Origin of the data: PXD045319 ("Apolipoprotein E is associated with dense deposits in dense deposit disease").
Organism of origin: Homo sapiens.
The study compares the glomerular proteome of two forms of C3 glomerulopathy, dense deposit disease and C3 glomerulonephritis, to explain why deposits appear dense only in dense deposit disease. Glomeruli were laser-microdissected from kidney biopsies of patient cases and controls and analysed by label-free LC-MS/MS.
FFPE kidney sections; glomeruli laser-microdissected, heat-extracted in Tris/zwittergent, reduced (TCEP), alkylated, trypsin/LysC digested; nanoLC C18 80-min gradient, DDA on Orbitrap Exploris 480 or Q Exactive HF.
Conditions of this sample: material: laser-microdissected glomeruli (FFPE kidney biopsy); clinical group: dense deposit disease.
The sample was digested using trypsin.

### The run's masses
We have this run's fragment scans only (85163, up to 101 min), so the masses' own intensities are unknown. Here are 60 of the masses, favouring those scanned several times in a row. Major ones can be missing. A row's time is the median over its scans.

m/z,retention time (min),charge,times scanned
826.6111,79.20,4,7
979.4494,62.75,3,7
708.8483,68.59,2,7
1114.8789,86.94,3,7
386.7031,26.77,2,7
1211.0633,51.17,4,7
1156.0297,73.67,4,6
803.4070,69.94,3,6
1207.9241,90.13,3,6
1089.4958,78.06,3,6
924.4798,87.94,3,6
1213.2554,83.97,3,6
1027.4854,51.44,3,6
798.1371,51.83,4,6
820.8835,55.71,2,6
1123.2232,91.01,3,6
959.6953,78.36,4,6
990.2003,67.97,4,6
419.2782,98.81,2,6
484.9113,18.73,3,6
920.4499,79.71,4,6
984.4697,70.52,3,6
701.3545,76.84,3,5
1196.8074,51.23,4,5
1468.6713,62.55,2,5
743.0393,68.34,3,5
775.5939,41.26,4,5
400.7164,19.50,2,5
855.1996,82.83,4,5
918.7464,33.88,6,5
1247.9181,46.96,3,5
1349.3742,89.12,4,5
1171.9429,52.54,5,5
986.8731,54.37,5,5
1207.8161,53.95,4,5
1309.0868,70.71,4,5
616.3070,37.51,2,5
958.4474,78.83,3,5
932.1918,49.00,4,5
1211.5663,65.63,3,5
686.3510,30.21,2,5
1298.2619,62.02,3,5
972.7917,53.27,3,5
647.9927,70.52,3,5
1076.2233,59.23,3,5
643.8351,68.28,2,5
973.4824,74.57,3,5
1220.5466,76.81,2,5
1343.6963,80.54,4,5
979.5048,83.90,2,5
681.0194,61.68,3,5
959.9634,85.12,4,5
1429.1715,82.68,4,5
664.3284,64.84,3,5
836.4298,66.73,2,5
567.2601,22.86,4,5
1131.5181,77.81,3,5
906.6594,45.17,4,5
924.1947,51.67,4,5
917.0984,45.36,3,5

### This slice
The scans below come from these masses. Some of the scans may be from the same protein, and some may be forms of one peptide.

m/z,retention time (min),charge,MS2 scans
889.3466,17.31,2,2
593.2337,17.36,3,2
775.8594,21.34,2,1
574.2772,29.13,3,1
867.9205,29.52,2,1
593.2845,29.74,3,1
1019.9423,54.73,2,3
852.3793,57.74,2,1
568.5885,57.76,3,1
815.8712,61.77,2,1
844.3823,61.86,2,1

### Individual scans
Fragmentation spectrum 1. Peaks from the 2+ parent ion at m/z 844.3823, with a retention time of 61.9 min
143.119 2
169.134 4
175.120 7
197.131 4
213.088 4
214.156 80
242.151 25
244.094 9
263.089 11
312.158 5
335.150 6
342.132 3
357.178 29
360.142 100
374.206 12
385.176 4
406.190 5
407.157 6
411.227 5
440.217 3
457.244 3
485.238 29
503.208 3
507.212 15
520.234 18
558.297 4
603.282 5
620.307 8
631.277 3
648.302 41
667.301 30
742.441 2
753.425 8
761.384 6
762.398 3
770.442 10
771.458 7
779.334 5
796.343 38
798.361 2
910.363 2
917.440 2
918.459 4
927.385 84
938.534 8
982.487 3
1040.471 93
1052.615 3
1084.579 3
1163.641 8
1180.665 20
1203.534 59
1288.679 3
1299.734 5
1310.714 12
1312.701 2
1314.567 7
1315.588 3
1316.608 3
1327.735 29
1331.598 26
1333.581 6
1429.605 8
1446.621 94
Peak annotations: y1 +R at 175.120 | y2 +C[Carbamidomethyl] at 335.150 | y3 +A at 406.190 | y4 +N at 520.234 | y5 +F at 667.301 | y6 +E at 796.343 | y7 +M at 927.385 | y8 +L at 1040.471 | y9 +Y at 1203.534 | y10 +Q at 1331.598 | y11 +D at 1446.621 | b2 +[Carbamidomethyl]-AL at 242.151 | b3 +D at 357.178 | b4 +Q at 485.238 | b5 +Y at 648.302 | b6 +L at 761.384 | y4-17 at 503.208 | y7-17 at 910.363 | y10-17 at 1314.567 | y11-17 at 1429.605 | b5-17 at 631.277 | a2 at 214.156 | a4 at 457.244 | a5 at 620.307 | int. DQ at 244.094 | int. DQY at 407.157
Best candidate: [Carbamidomethyl]-ALDQYLMEFNAC[Carbamidomethyl]R
Estimated probability: 0.70
From: Complement component C8 alpha chain (C8A, P07357), if the peptide is right

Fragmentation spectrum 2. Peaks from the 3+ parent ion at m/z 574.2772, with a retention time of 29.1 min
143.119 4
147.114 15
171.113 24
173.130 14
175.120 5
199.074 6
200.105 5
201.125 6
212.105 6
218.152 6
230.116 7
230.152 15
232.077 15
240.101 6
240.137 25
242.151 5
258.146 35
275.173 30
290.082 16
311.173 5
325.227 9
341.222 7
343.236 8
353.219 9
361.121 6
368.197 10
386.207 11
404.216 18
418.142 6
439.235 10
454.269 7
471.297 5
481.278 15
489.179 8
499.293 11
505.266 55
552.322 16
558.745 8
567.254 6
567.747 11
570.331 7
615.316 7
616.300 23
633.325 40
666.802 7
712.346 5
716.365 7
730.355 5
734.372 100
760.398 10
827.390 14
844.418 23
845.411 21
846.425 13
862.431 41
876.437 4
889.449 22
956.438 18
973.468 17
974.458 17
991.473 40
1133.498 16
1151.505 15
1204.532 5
Peak annotations: y1 +K at 147.114 | y2 +A at 218.152 | y3 +G at 275.173 | y4 +E at 404.216 | y5 +T at 505.266 | y6 +Q at 633.325 | y7 +T at 734.372 | y8 +Q at 862.431 | y9 +E at 991.473 | y10 +C[Carbamidomethyl] at 1151.505 | b2 +LG at 171.113 | b3 +S at 258.146 | b6 +LGA at 499.293 | b7 +A at 570.331 | b8 +C[Carbamidomethyl] at 730.355 | y2-17 at 201.125 | y4-18 at 386.207 | y6-18 at 615.316 | y6-17 at 616.300 | y7-18 at 716.365 | y8-18 at 844.418 | y8-17 at 845.411 | y9-18 at 973.468 | y10-18 at 1133.498 | y10-18^2+ at 567.254 | y10-17^2+ at 567.747 | y11-18 at 1204.532 | y13-18^2+ at 666.802 | b3-18 at 240.137 | b4-18 at 353.219 | b6-18 at 481.278 | b7-18 at 552.322 | b8-18 at 712.346 | a2 at 143.119 | a3 at 230.152 | a6 at 471.297 | int. GAA at 200.105 | int. QT-18 at 212.105 | int. QT at 230.116 | int. AC[Carbamidomethyl] at 232.077 | int. LGA at 242.151 | int. C[Carbamidomethyl]E at 290.082 | int. AC[Carbamidomethyl]E at 361.121 | int. C[Carbamidomethyl]EQ at 418.142 | int. AC[Carbamidomethyl]EQ at 489.179
Best candidate: LGSLGAAC[Carbamidomethyl]EQTQTEGAK
Estimated probability: 0.99
From: Complement component C8 alpha chain (C8A, P07357)

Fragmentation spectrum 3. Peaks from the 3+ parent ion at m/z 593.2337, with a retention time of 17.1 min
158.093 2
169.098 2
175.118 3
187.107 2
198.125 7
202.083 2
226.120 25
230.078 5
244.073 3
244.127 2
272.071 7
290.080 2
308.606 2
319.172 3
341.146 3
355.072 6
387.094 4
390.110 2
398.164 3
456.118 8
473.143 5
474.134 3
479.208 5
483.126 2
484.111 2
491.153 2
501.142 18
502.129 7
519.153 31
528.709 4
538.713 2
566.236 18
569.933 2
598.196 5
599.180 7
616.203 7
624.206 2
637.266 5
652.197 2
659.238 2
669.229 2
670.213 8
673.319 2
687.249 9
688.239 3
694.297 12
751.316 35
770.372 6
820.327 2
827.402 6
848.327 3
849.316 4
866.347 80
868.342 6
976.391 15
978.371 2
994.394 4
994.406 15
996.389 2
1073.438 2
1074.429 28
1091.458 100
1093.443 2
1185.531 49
Peak annotations: y1 +R at 175.118 | y9 at 866.347 | y10 +Q at 994.406 | y11 +P at 1091.458 | b2 +EC[Carbamidomethyl] at 290.080 | b4 +DN at 519.153 | b5 +P at 616.203 | b6 +A at 687.249 | y1-17 at 158.093 | y9-18 at 848.327 | y9-17 at 849.316 | y10-18 at 976.391 | y11-18 at 1073.438 | y11-17 at 1074.429 | b2-18 at 272.071 | b3-18 at 387.094 | b4-18 at 501.142 | b4-17 at 502.129 | b5-18 at 598.196 | b5-17 at 599.180 | b6-18 at 669.229 | b6-17 at 670.213 | int. PA at 169.098 | int. PQ-28 at 198.125 | int. DN-28 at 202.083 | int. PQ at 226.120 | int. DN at 230.078 | int. C[Carbamidomethyl]DN at 390.110
Best candidate: EC[Carbamidomethyl]DNPAPQNGGASC[Trioxidation]PGR
Estimated probability: 0.35
From: Complement component C8 alpha chain (C8A, P07357), if the peptide is right

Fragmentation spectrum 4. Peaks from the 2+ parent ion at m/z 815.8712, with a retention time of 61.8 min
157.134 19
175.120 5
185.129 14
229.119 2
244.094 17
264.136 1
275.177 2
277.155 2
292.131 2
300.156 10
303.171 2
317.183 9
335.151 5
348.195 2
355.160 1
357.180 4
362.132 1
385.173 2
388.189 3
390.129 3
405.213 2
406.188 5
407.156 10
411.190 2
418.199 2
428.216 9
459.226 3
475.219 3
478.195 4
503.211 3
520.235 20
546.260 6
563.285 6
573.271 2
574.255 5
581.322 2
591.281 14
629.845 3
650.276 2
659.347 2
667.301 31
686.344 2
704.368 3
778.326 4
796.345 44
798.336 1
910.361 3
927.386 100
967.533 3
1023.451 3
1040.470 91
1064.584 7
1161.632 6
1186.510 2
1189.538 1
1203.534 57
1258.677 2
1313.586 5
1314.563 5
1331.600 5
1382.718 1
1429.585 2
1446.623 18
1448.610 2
Peak annotations: y1 +R at 175.120 | y2 +C[Carbamidomethyl] at 335.151 | y3 +A at 406.188 | y4 +N at 520.235 | y5 +F at 667.301 | y6 +E at 796.345 | y7 +M at 927.386 | y8 +L at 1040.470 | y9 +Y at 1203.534 | y10 +Q at 1331.600 | y11 +D at 1446.623 | b2 +AL at 185.129 | b3 +D at 300.156 | b4 +Q at 428.216 | b5 +Y at 591.281 | b6 +L at 704.368 | y4-17 at 503.211 | y5-17 at 650.276 | y7-17 at 910.361 | y8-17 at 1023.451 | y9-17 at 1186.510 | y10-18 at 1313.586 | y10-17 at 1314.563 | y11-17 at 1429.585 | b4-17 at 411.190 | b5-18 at 573.271 | b5-17 at 574.255 | a2 at 157.134 | a5 at 563.285 | int. LD at 229.119 | int. DQ at 244.094 | int. QY-28 at 264.136 | int. YL at 277.155 | int. QY at 292.131 | int. LDQ at 357.180 | int. QYL at 405.213 | int. DQY at 407.156
Best candidate: ALDQYLMEFNAC[Carbamidomethyl]R
Estimated probability: 0.99
From: Complement component C8 alpha chain (C8A, P07357)

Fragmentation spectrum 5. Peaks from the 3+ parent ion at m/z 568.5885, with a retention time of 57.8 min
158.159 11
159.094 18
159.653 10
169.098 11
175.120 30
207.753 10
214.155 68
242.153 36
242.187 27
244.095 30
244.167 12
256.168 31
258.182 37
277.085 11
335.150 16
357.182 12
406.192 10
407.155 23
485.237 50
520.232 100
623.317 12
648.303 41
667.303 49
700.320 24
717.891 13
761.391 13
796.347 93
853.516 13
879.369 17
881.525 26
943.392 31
Compared with scan 4, the neutral mass is about 73.02 Da heavier. The peaks in common include scan 4's y1, y2, y3, y4, y5 and y6.
Peak annotations: y1 +R at 175.120 | y2 +C[Carbamidomethyl] at 335.150 | y3 +A at 406.192 | y4 +N at 520.232 | y5 +F at 667.303 | y6 +E at 796.347 | y7 +M[Oxidation] at 943.392 | b2 +[Carbamidomethyl]-AL at 242.153 | b3 +D at 357.182 | b4 +Q at 485.237 | b5 +Y at 648.303 | b6 +L at 761.391 | a2 at 214.155 | int. DQ at 244.095 | int. M[Oxidation]E at 277.085
Best candidate: [Carbamidomethyl]-ALDQYLM[Oxidation]EFNAC[Carbamidomethyl]R
Estimated probability: 0.75
From: Complement component C8 alpha chain (C8A, P07357), if the peptide is right

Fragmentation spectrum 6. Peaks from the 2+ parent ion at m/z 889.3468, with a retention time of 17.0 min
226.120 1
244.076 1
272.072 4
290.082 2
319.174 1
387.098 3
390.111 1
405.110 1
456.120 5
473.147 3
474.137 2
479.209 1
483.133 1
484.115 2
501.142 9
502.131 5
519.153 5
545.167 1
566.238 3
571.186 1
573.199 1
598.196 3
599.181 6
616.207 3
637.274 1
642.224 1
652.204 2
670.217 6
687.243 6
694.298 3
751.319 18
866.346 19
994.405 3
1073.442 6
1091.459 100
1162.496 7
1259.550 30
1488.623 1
Peak annotations: y9 at 866.346 | y10 +Q at 994.405 | y11 +P at 1091.459 | y12 +A at 1162.496 | y13 +P at 1259.550 | y15 +DN at 1488.623 | b2 +EC[Carbamidomethyl] at 290.082 | b3 +D at 405.110 | b4 +N at 519.153 | b5 +P at 616.207 | b6 +A at 687.243 | y11-18 at 1073.442 | b2-18 at 272.072 | b3-18 at 387.098 | b4-18 at 501.142 | b4-17 at 502.131 | b5-18 at 598.196 | b5-17 at 599.181 | b6-17 at 670.217 | int. PQ at 226.120 | int. C[Carbamidomethyl]DN at 390.111
Best candidate: EC[Carbamidomethyl]DNPAPQNGGASC[Trioxidation]PGR
Estimated probability: 0.35
From: Complement component C8 alpha chain (C8A, P07357), if the peptide is right

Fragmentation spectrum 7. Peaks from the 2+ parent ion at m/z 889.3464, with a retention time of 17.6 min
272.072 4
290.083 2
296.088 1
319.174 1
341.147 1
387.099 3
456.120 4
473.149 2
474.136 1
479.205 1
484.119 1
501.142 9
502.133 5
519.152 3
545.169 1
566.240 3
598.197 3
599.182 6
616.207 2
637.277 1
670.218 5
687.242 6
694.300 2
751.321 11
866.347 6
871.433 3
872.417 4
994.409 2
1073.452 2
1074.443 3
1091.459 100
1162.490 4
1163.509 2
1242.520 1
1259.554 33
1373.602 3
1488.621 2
Peak annotations: y9 at 866.347 | y10 +Q at 994.409 | y11 +P at 1091.459 | y12 +A at 1162.490 | y13 +P at 1259.554 | y14 +N at 1373.602 | y15 +D at 1488.621 | b2 +EC[Carbamidomethyl] at 290.083 | b4 +DN at 519.152 | b5 +P at 616.207 | b6 +A at 687.242 | y11-18 at 1073.452 | y11-17 at 1074.443 | y13-17 at 1242.520 | b2-18 at 272.072 | b3-18 at 387.099 | b4-18 at 501.142 | b4-17 at 502.133 | b5-18 at 598.197 | b5-17 at 599.182 | b6-17 at 670.218
Best candidate: EC[Carbamidomethyl]DNPAPQNGGASC[Trioxidation]PGR
Estimated probability: 0.35
From: Complement component C8 alpha chain (C8A, P07357), if the peptide is right

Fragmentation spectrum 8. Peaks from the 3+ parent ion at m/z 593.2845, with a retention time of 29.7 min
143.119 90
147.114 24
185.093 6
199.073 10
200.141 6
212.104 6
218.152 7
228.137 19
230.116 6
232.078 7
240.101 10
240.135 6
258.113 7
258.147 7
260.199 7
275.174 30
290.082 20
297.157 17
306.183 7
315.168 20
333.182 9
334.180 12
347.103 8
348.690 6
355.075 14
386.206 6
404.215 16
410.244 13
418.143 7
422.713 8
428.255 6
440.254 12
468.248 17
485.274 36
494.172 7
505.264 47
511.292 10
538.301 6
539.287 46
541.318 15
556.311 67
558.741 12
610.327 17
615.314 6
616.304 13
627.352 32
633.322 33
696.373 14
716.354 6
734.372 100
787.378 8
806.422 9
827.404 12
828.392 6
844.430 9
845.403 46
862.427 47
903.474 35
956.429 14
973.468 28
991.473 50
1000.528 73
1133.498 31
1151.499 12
Compared with scan 2, the neutral mass is about 57.02 Da heavier. The peaks in common include that scan's y3, y4, y5, y6, y7, y8, y9 and y10. Moved by the same mass: scan 2's b2 to 228.137, b3 to 315.168, b6 to 556.311, b7 to 627.352, b8 to 787.378.
Peak annotations: y1 +K at 147.114 | y2 +A at 218.152 | y3 +G at 275.174 | y4 +E at 404.215 | y5 +T at 505.264 | y6 +Q at 633.322 | y7 +T at 734.372 | y8 +Q at 862.427 | y9 +E at 991.473 | y10 +C[Carbamidomethyl] at 1151.499 | b2 +[Carbamidomethyl]-LG at 228.137 | b3 +S at 315.168 | b4 +L at 428.255 | b5 +G at 485.274 | b6 +A at 556.311 | b7 +A at 627.352 | b8 +C[Carbamidomethyl] at 787.378 | y3-17 at 258.147 | y4-18 at 386.206 | y6-18 at 615.314 | y6-17 at 616.304 | y7-18 at 716.354 | y8-18 at 844.430 | y8-17 at 845.403 | y8-18^2+ at 422.713 | y9-18 at 973.468 | y10-18 at 1133.498 | b3-18 at 297.157 | b4-18 at 410.244 | b6-18 at 538.301 | a1 at 143.119 | a2 at 200.141 | int. QT-18 at 212.104 | int. QT at 230.116 | int. AC[Carbamidomethyl] at 232.078 | int. C[Carbamidomethyl]E at 290.082 | int. C[Carbamidomethyl]EQ at 418.143
Best candidate: [Carbamidomethyl]-LGSLGAAC[Carbamidomethyl]EQTQTEGAK
Estimated probability: 0.75
From: Complement component C8 alpha chain (C8A, P07357), if the peptide is right

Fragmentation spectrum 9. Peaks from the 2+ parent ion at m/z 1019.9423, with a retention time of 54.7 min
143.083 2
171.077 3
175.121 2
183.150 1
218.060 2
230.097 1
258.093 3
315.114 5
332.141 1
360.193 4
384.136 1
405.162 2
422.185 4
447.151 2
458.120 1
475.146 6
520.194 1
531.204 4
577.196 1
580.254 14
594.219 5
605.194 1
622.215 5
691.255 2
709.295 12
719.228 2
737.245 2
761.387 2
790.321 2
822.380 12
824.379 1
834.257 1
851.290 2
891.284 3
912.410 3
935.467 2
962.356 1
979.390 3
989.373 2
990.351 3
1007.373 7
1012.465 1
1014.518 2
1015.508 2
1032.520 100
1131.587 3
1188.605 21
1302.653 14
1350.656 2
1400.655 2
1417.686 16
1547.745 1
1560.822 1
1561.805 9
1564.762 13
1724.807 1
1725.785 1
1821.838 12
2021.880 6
Peak annotations: y1 +R at 175.121 | y3 +SC[Carbamidomethyl] at 422.185 | y5 +GT at 580.254 | y6 +E at 709.295 | y7 +L at 822.380 | y8 +I at 935.467 | y9 +P at 1032.520 | y10 +V at 1131.587 | y11 +G at 1188.605 | y12 +N at 1302.653 | y13 +N[Deamidated] at 1417.686 | y14 +F at 1564.762 | y15 +C[Carbamidomethyl] at 1724.807 | y16 +P at 1821.838 | b2 +C[Carbamidomethyl]G at 218.060 | b3 +P at 315.114 | b4 +C[Carbamidomethyl] at 475.146 | b5 +F at 622.215 | b6 +N[Deamidated] at 737.245 | b7 +N at 851.290 | b9 +GV at 1007.373 | y3-17 at 405.162 | y9-18 at 1014.518 | y9-17 at 1015.508 | y13-17 at 1400.655 | y14-17 at 1547.745 | b6-18 at 719.228 | b7-17 at 834.257 | b8-17 at 891.284 | b9-18 at 989.373 | b9-17 at 990.351 | a4 at 447.151 | a5 at 594.219 | int. PC[Carbamidomethyl]-28 at 230.097 | int. PC[Carbamidomethyl] at 258.093 | int. PC[Carbamidomethyl]FN[Deamidated]NG at 691.255
Best candidate: C[Carbamidomethyl]GPC[Carbamidomethyl]FN[Deamidated]NGVPILEGTSC[Carbamidomethyl]R
Estimated probability: 0.98
From: Complement component C8 alpha chain (C8A, P07357)

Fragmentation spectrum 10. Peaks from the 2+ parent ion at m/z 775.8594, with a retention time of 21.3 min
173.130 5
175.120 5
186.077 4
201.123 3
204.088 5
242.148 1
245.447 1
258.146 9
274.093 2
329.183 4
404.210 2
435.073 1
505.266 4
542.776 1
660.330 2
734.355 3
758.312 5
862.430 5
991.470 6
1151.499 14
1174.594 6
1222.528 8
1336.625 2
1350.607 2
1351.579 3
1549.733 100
Against scan 2, this peptide measures about 170.11 Da lighter. Recurring here: scan 2's y4, y5, y7, y8, y9 and y10. Shifted by that mass: scan 2's b6 to 329.183 (b4 here).
Peak annotations: y4 at 404.210 | y5 +T at 505.266 | y7 +TQ at 734.355 | y8 +Q at 862.430 | y9 +E at 991.470 | y10 +C[Carbamidomethyl] at 1151.499 | y11 +A at 1222.528 | y13 +GA at 1350.607 | b2 +SL at 201.123 | b3 +G at 258.146 | b4 +A at 329.183 | a2 at 173.130 | int. LGA at 242.148
Best candidate: SLGAAC[Carbamidomethyl]EQTQTEGAK
Estimated probability: 0.99
From: Complement component C8 alpha chain (C8A, P07357)

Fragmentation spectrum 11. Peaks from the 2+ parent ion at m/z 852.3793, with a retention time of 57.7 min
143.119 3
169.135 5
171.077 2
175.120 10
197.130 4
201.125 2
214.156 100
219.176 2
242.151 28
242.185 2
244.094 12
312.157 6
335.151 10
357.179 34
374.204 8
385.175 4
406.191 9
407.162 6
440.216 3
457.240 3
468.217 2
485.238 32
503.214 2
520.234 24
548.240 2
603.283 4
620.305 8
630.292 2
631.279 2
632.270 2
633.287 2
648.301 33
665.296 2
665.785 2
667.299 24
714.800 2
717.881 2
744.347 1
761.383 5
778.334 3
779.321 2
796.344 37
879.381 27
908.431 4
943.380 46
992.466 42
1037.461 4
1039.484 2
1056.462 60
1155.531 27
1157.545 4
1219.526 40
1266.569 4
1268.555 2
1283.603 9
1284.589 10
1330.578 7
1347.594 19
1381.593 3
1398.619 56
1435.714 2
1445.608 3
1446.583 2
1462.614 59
Compared with scan 4, the neutral mass is about 73.02 Da heavier. Recurring here: scan 4's y1, y2, y3, y4, y5 and y6.
Peak annotations: y1 +R at 175.120 | y2 +C[Carbamidomethyl] at 335.151 | y3 +A at 406.191 | y4 +N at 520.234 | y5 +F at 667.299 | y6 +E at 796.344 | y7 +M[Oxidation] at 943.380 | y8 +L at 1056.462 | y9 +Y at 1219.526 | y10 +Q at 1347.594 | y11 +D at 1462.614 | b2 +[Carbamidomethyl]-AL at 242.151 | b3 +D at 357.179 | b4 +Q at 485.238 | b5 +Y at 648.301 | b6 +L at 761.383 | b7 +M[Oxidation] at 908.431 | b8 +E at 1037.461 | y6-18 at 778.334 | y6-17 at 779.321 | y7-64 at 879.381 | y8-64 at 992.466 | y9-64 at 1155.531 | y10-17 at 1330.578 | y10-18^2+ at 665.296 | y10-17^2+ at 665.785 | y11-64 at 1398.619 | b4-17 at 468.217 | b5-18 at 630.292 | b5-17 at 631.279 | a2 at 214.156 | a4 at 457.240 | a5 at 620.305 | int. DQ at 244.094
Best candidate: [Carbamidomethyl]-ALDQYLM[Oxidation]EFNAC[Carbamidomethyl]R
Estimated probability: 0.60
From: Complement component C8 alpha chain (C8A, P07357), if the peptide is right

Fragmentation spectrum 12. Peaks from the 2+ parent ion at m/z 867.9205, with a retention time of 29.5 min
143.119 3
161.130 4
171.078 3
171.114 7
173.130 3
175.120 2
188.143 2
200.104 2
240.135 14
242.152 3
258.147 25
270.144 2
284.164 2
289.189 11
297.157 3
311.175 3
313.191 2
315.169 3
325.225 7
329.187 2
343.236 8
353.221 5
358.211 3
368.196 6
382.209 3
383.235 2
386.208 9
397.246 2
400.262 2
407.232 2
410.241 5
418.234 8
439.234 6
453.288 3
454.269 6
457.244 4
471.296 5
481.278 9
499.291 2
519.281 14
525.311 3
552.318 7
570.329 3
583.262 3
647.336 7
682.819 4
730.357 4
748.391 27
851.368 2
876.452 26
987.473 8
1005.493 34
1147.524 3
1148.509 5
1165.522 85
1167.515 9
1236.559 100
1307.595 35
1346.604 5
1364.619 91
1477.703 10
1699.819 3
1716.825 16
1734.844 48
Peak annotations: no ion series assigned
Best candidate: no reliable match

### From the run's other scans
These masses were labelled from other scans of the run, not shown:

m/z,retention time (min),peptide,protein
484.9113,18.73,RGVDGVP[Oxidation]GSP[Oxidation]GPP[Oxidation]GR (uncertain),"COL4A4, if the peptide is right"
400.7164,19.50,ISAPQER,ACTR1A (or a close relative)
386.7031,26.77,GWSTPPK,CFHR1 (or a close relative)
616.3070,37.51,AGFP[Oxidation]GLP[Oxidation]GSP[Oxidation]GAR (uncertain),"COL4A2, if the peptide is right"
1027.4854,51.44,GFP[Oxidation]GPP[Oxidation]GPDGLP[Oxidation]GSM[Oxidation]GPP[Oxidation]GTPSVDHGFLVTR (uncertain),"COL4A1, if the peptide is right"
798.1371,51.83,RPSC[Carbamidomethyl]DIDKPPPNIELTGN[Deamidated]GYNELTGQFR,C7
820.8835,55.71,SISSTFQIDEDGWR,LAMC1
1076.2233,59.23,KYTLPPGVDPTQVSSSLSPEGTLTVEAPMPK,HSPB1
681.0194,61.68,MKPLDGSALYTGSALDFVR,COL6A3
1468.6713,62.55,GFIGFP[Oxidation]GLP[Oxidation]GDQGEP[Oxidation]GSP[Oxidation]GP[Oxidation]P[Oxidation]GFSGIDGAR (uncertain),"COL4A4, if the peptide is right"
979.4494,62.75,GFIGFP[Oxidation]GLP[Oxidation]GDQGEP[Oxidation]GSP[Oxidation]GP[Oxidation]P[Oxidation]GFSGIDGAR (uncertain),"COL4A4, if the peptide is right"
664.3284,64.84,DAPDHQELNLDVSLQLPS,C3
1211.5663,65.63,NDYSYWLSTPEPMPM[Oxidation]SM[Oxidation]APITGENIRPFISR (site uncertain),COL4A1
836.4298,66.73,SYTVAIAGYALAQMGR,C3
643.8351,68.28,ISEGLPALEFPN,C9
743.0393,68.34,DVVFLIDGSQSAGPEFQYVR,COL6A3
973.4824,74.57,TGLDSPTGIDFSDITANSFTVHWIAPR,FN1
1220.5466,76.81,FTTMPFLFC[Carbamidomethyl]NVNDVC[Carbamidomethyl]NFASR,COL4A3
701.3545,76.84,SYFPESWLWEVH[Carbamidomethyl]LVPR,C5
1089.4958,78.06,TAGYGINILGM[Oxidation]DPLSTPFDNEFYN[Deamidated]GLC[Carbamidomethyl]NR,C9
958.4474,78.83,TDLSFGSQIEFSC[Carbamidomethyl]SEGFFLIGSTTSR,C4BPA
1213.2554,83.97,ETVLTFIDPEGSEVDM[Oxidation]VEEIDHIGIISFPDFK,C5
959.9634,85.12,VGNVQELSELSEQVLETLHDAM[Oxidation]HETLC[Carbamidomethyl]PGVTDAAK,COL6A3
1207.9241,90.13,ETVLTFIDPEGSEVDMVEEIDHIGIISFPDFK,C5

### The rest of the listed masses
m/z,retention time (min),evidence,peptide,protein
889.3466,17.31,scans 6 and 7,EC[Carbamidomethyl]DNPAPQNGGASC[Trioxidation]PGR (only a guess),"C8A, if the peptide is right"
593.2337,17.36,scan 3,EC[Carbamidomethyl]DNPAPQNGGASC[Trioxidation]PGR (only a guess),"C8A, if the peptide is right"
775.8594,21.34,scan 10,SLGAAC[Carbamidomethyl]EQTQTEGAK,C8A
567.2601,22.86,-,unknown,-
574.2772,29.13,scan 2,LGSLGAAC[Carbamidomethyl]EQTQTEGAK,C8A
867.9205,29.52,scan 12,unknown,-
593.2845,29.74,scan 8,[Carbamidomethyl]-LGSLGAAC[Carbamidomethyl]EQTQTEGAK (uncertain),"C8A, if the peptide is right"
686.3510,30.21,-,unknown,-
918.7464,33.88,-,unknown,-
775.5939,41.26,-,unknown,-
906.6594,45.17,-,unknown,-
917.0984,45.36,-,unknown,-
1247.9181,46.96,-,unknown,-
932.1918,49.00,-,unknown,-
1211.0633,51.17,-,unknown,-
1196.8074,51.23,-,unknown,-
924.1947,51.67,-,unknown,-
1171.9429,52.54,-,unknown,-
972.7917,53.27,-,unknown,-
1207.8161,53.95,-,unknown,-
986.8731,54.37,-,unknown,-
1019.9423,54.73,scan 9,C[Carbamidomethyl]GPC[Carbamidomethyl]FN[Deamidated]NGVPILEGTSC[Carbamidomethyl]R,C8A
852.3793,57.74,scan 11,[Carbamidomethyl]-ALDQYLM[Oxidation]EFNAC[Carbamidomethyl]R (uncertain),"C8A, if the peptide is right"
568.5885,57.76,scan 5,[Carbamidomethyl]-ALDQYLM[Oxidation]EFNAC[Carbamidomethyl]R (uncertain),"C8A, if the peptide is right"
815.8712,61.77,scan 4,ALDQYLMEFNAC[Carbamidomethyl]R,C8A
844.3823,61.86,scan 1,[Carbamidomethyl]-ALDQYLMEFNAC[Carbamidomethyl]R (uncertain),"C8A, if the peptide is right"
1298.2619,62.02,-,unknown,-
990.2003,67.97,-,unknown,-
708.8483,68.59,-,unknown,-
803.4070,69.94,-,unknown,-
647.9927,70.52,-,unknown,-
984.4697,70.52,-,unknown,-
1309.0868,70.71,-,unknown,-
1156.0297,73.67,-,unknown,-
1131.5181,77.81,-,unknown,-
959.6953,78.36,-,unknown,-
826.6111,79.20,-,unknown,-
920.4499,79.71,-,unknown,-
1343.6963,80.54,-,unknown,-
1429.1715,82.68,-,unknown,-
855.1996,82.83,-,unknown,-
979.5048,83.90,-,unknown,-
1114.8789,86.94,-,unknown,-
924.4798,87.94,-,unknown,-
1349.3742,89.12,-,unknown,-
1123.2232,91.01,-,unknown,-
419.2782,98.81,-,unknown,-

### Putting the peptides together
- Scans 2, 4, 9 and 10: 4 peptides of Complement component C8 alpha chain (C8A, P07357). These scans cover residues 486-516 and 521-537 of its 584 residues. Scans 1, 3, 5, 6, 7, 8 and 11 may belong here too.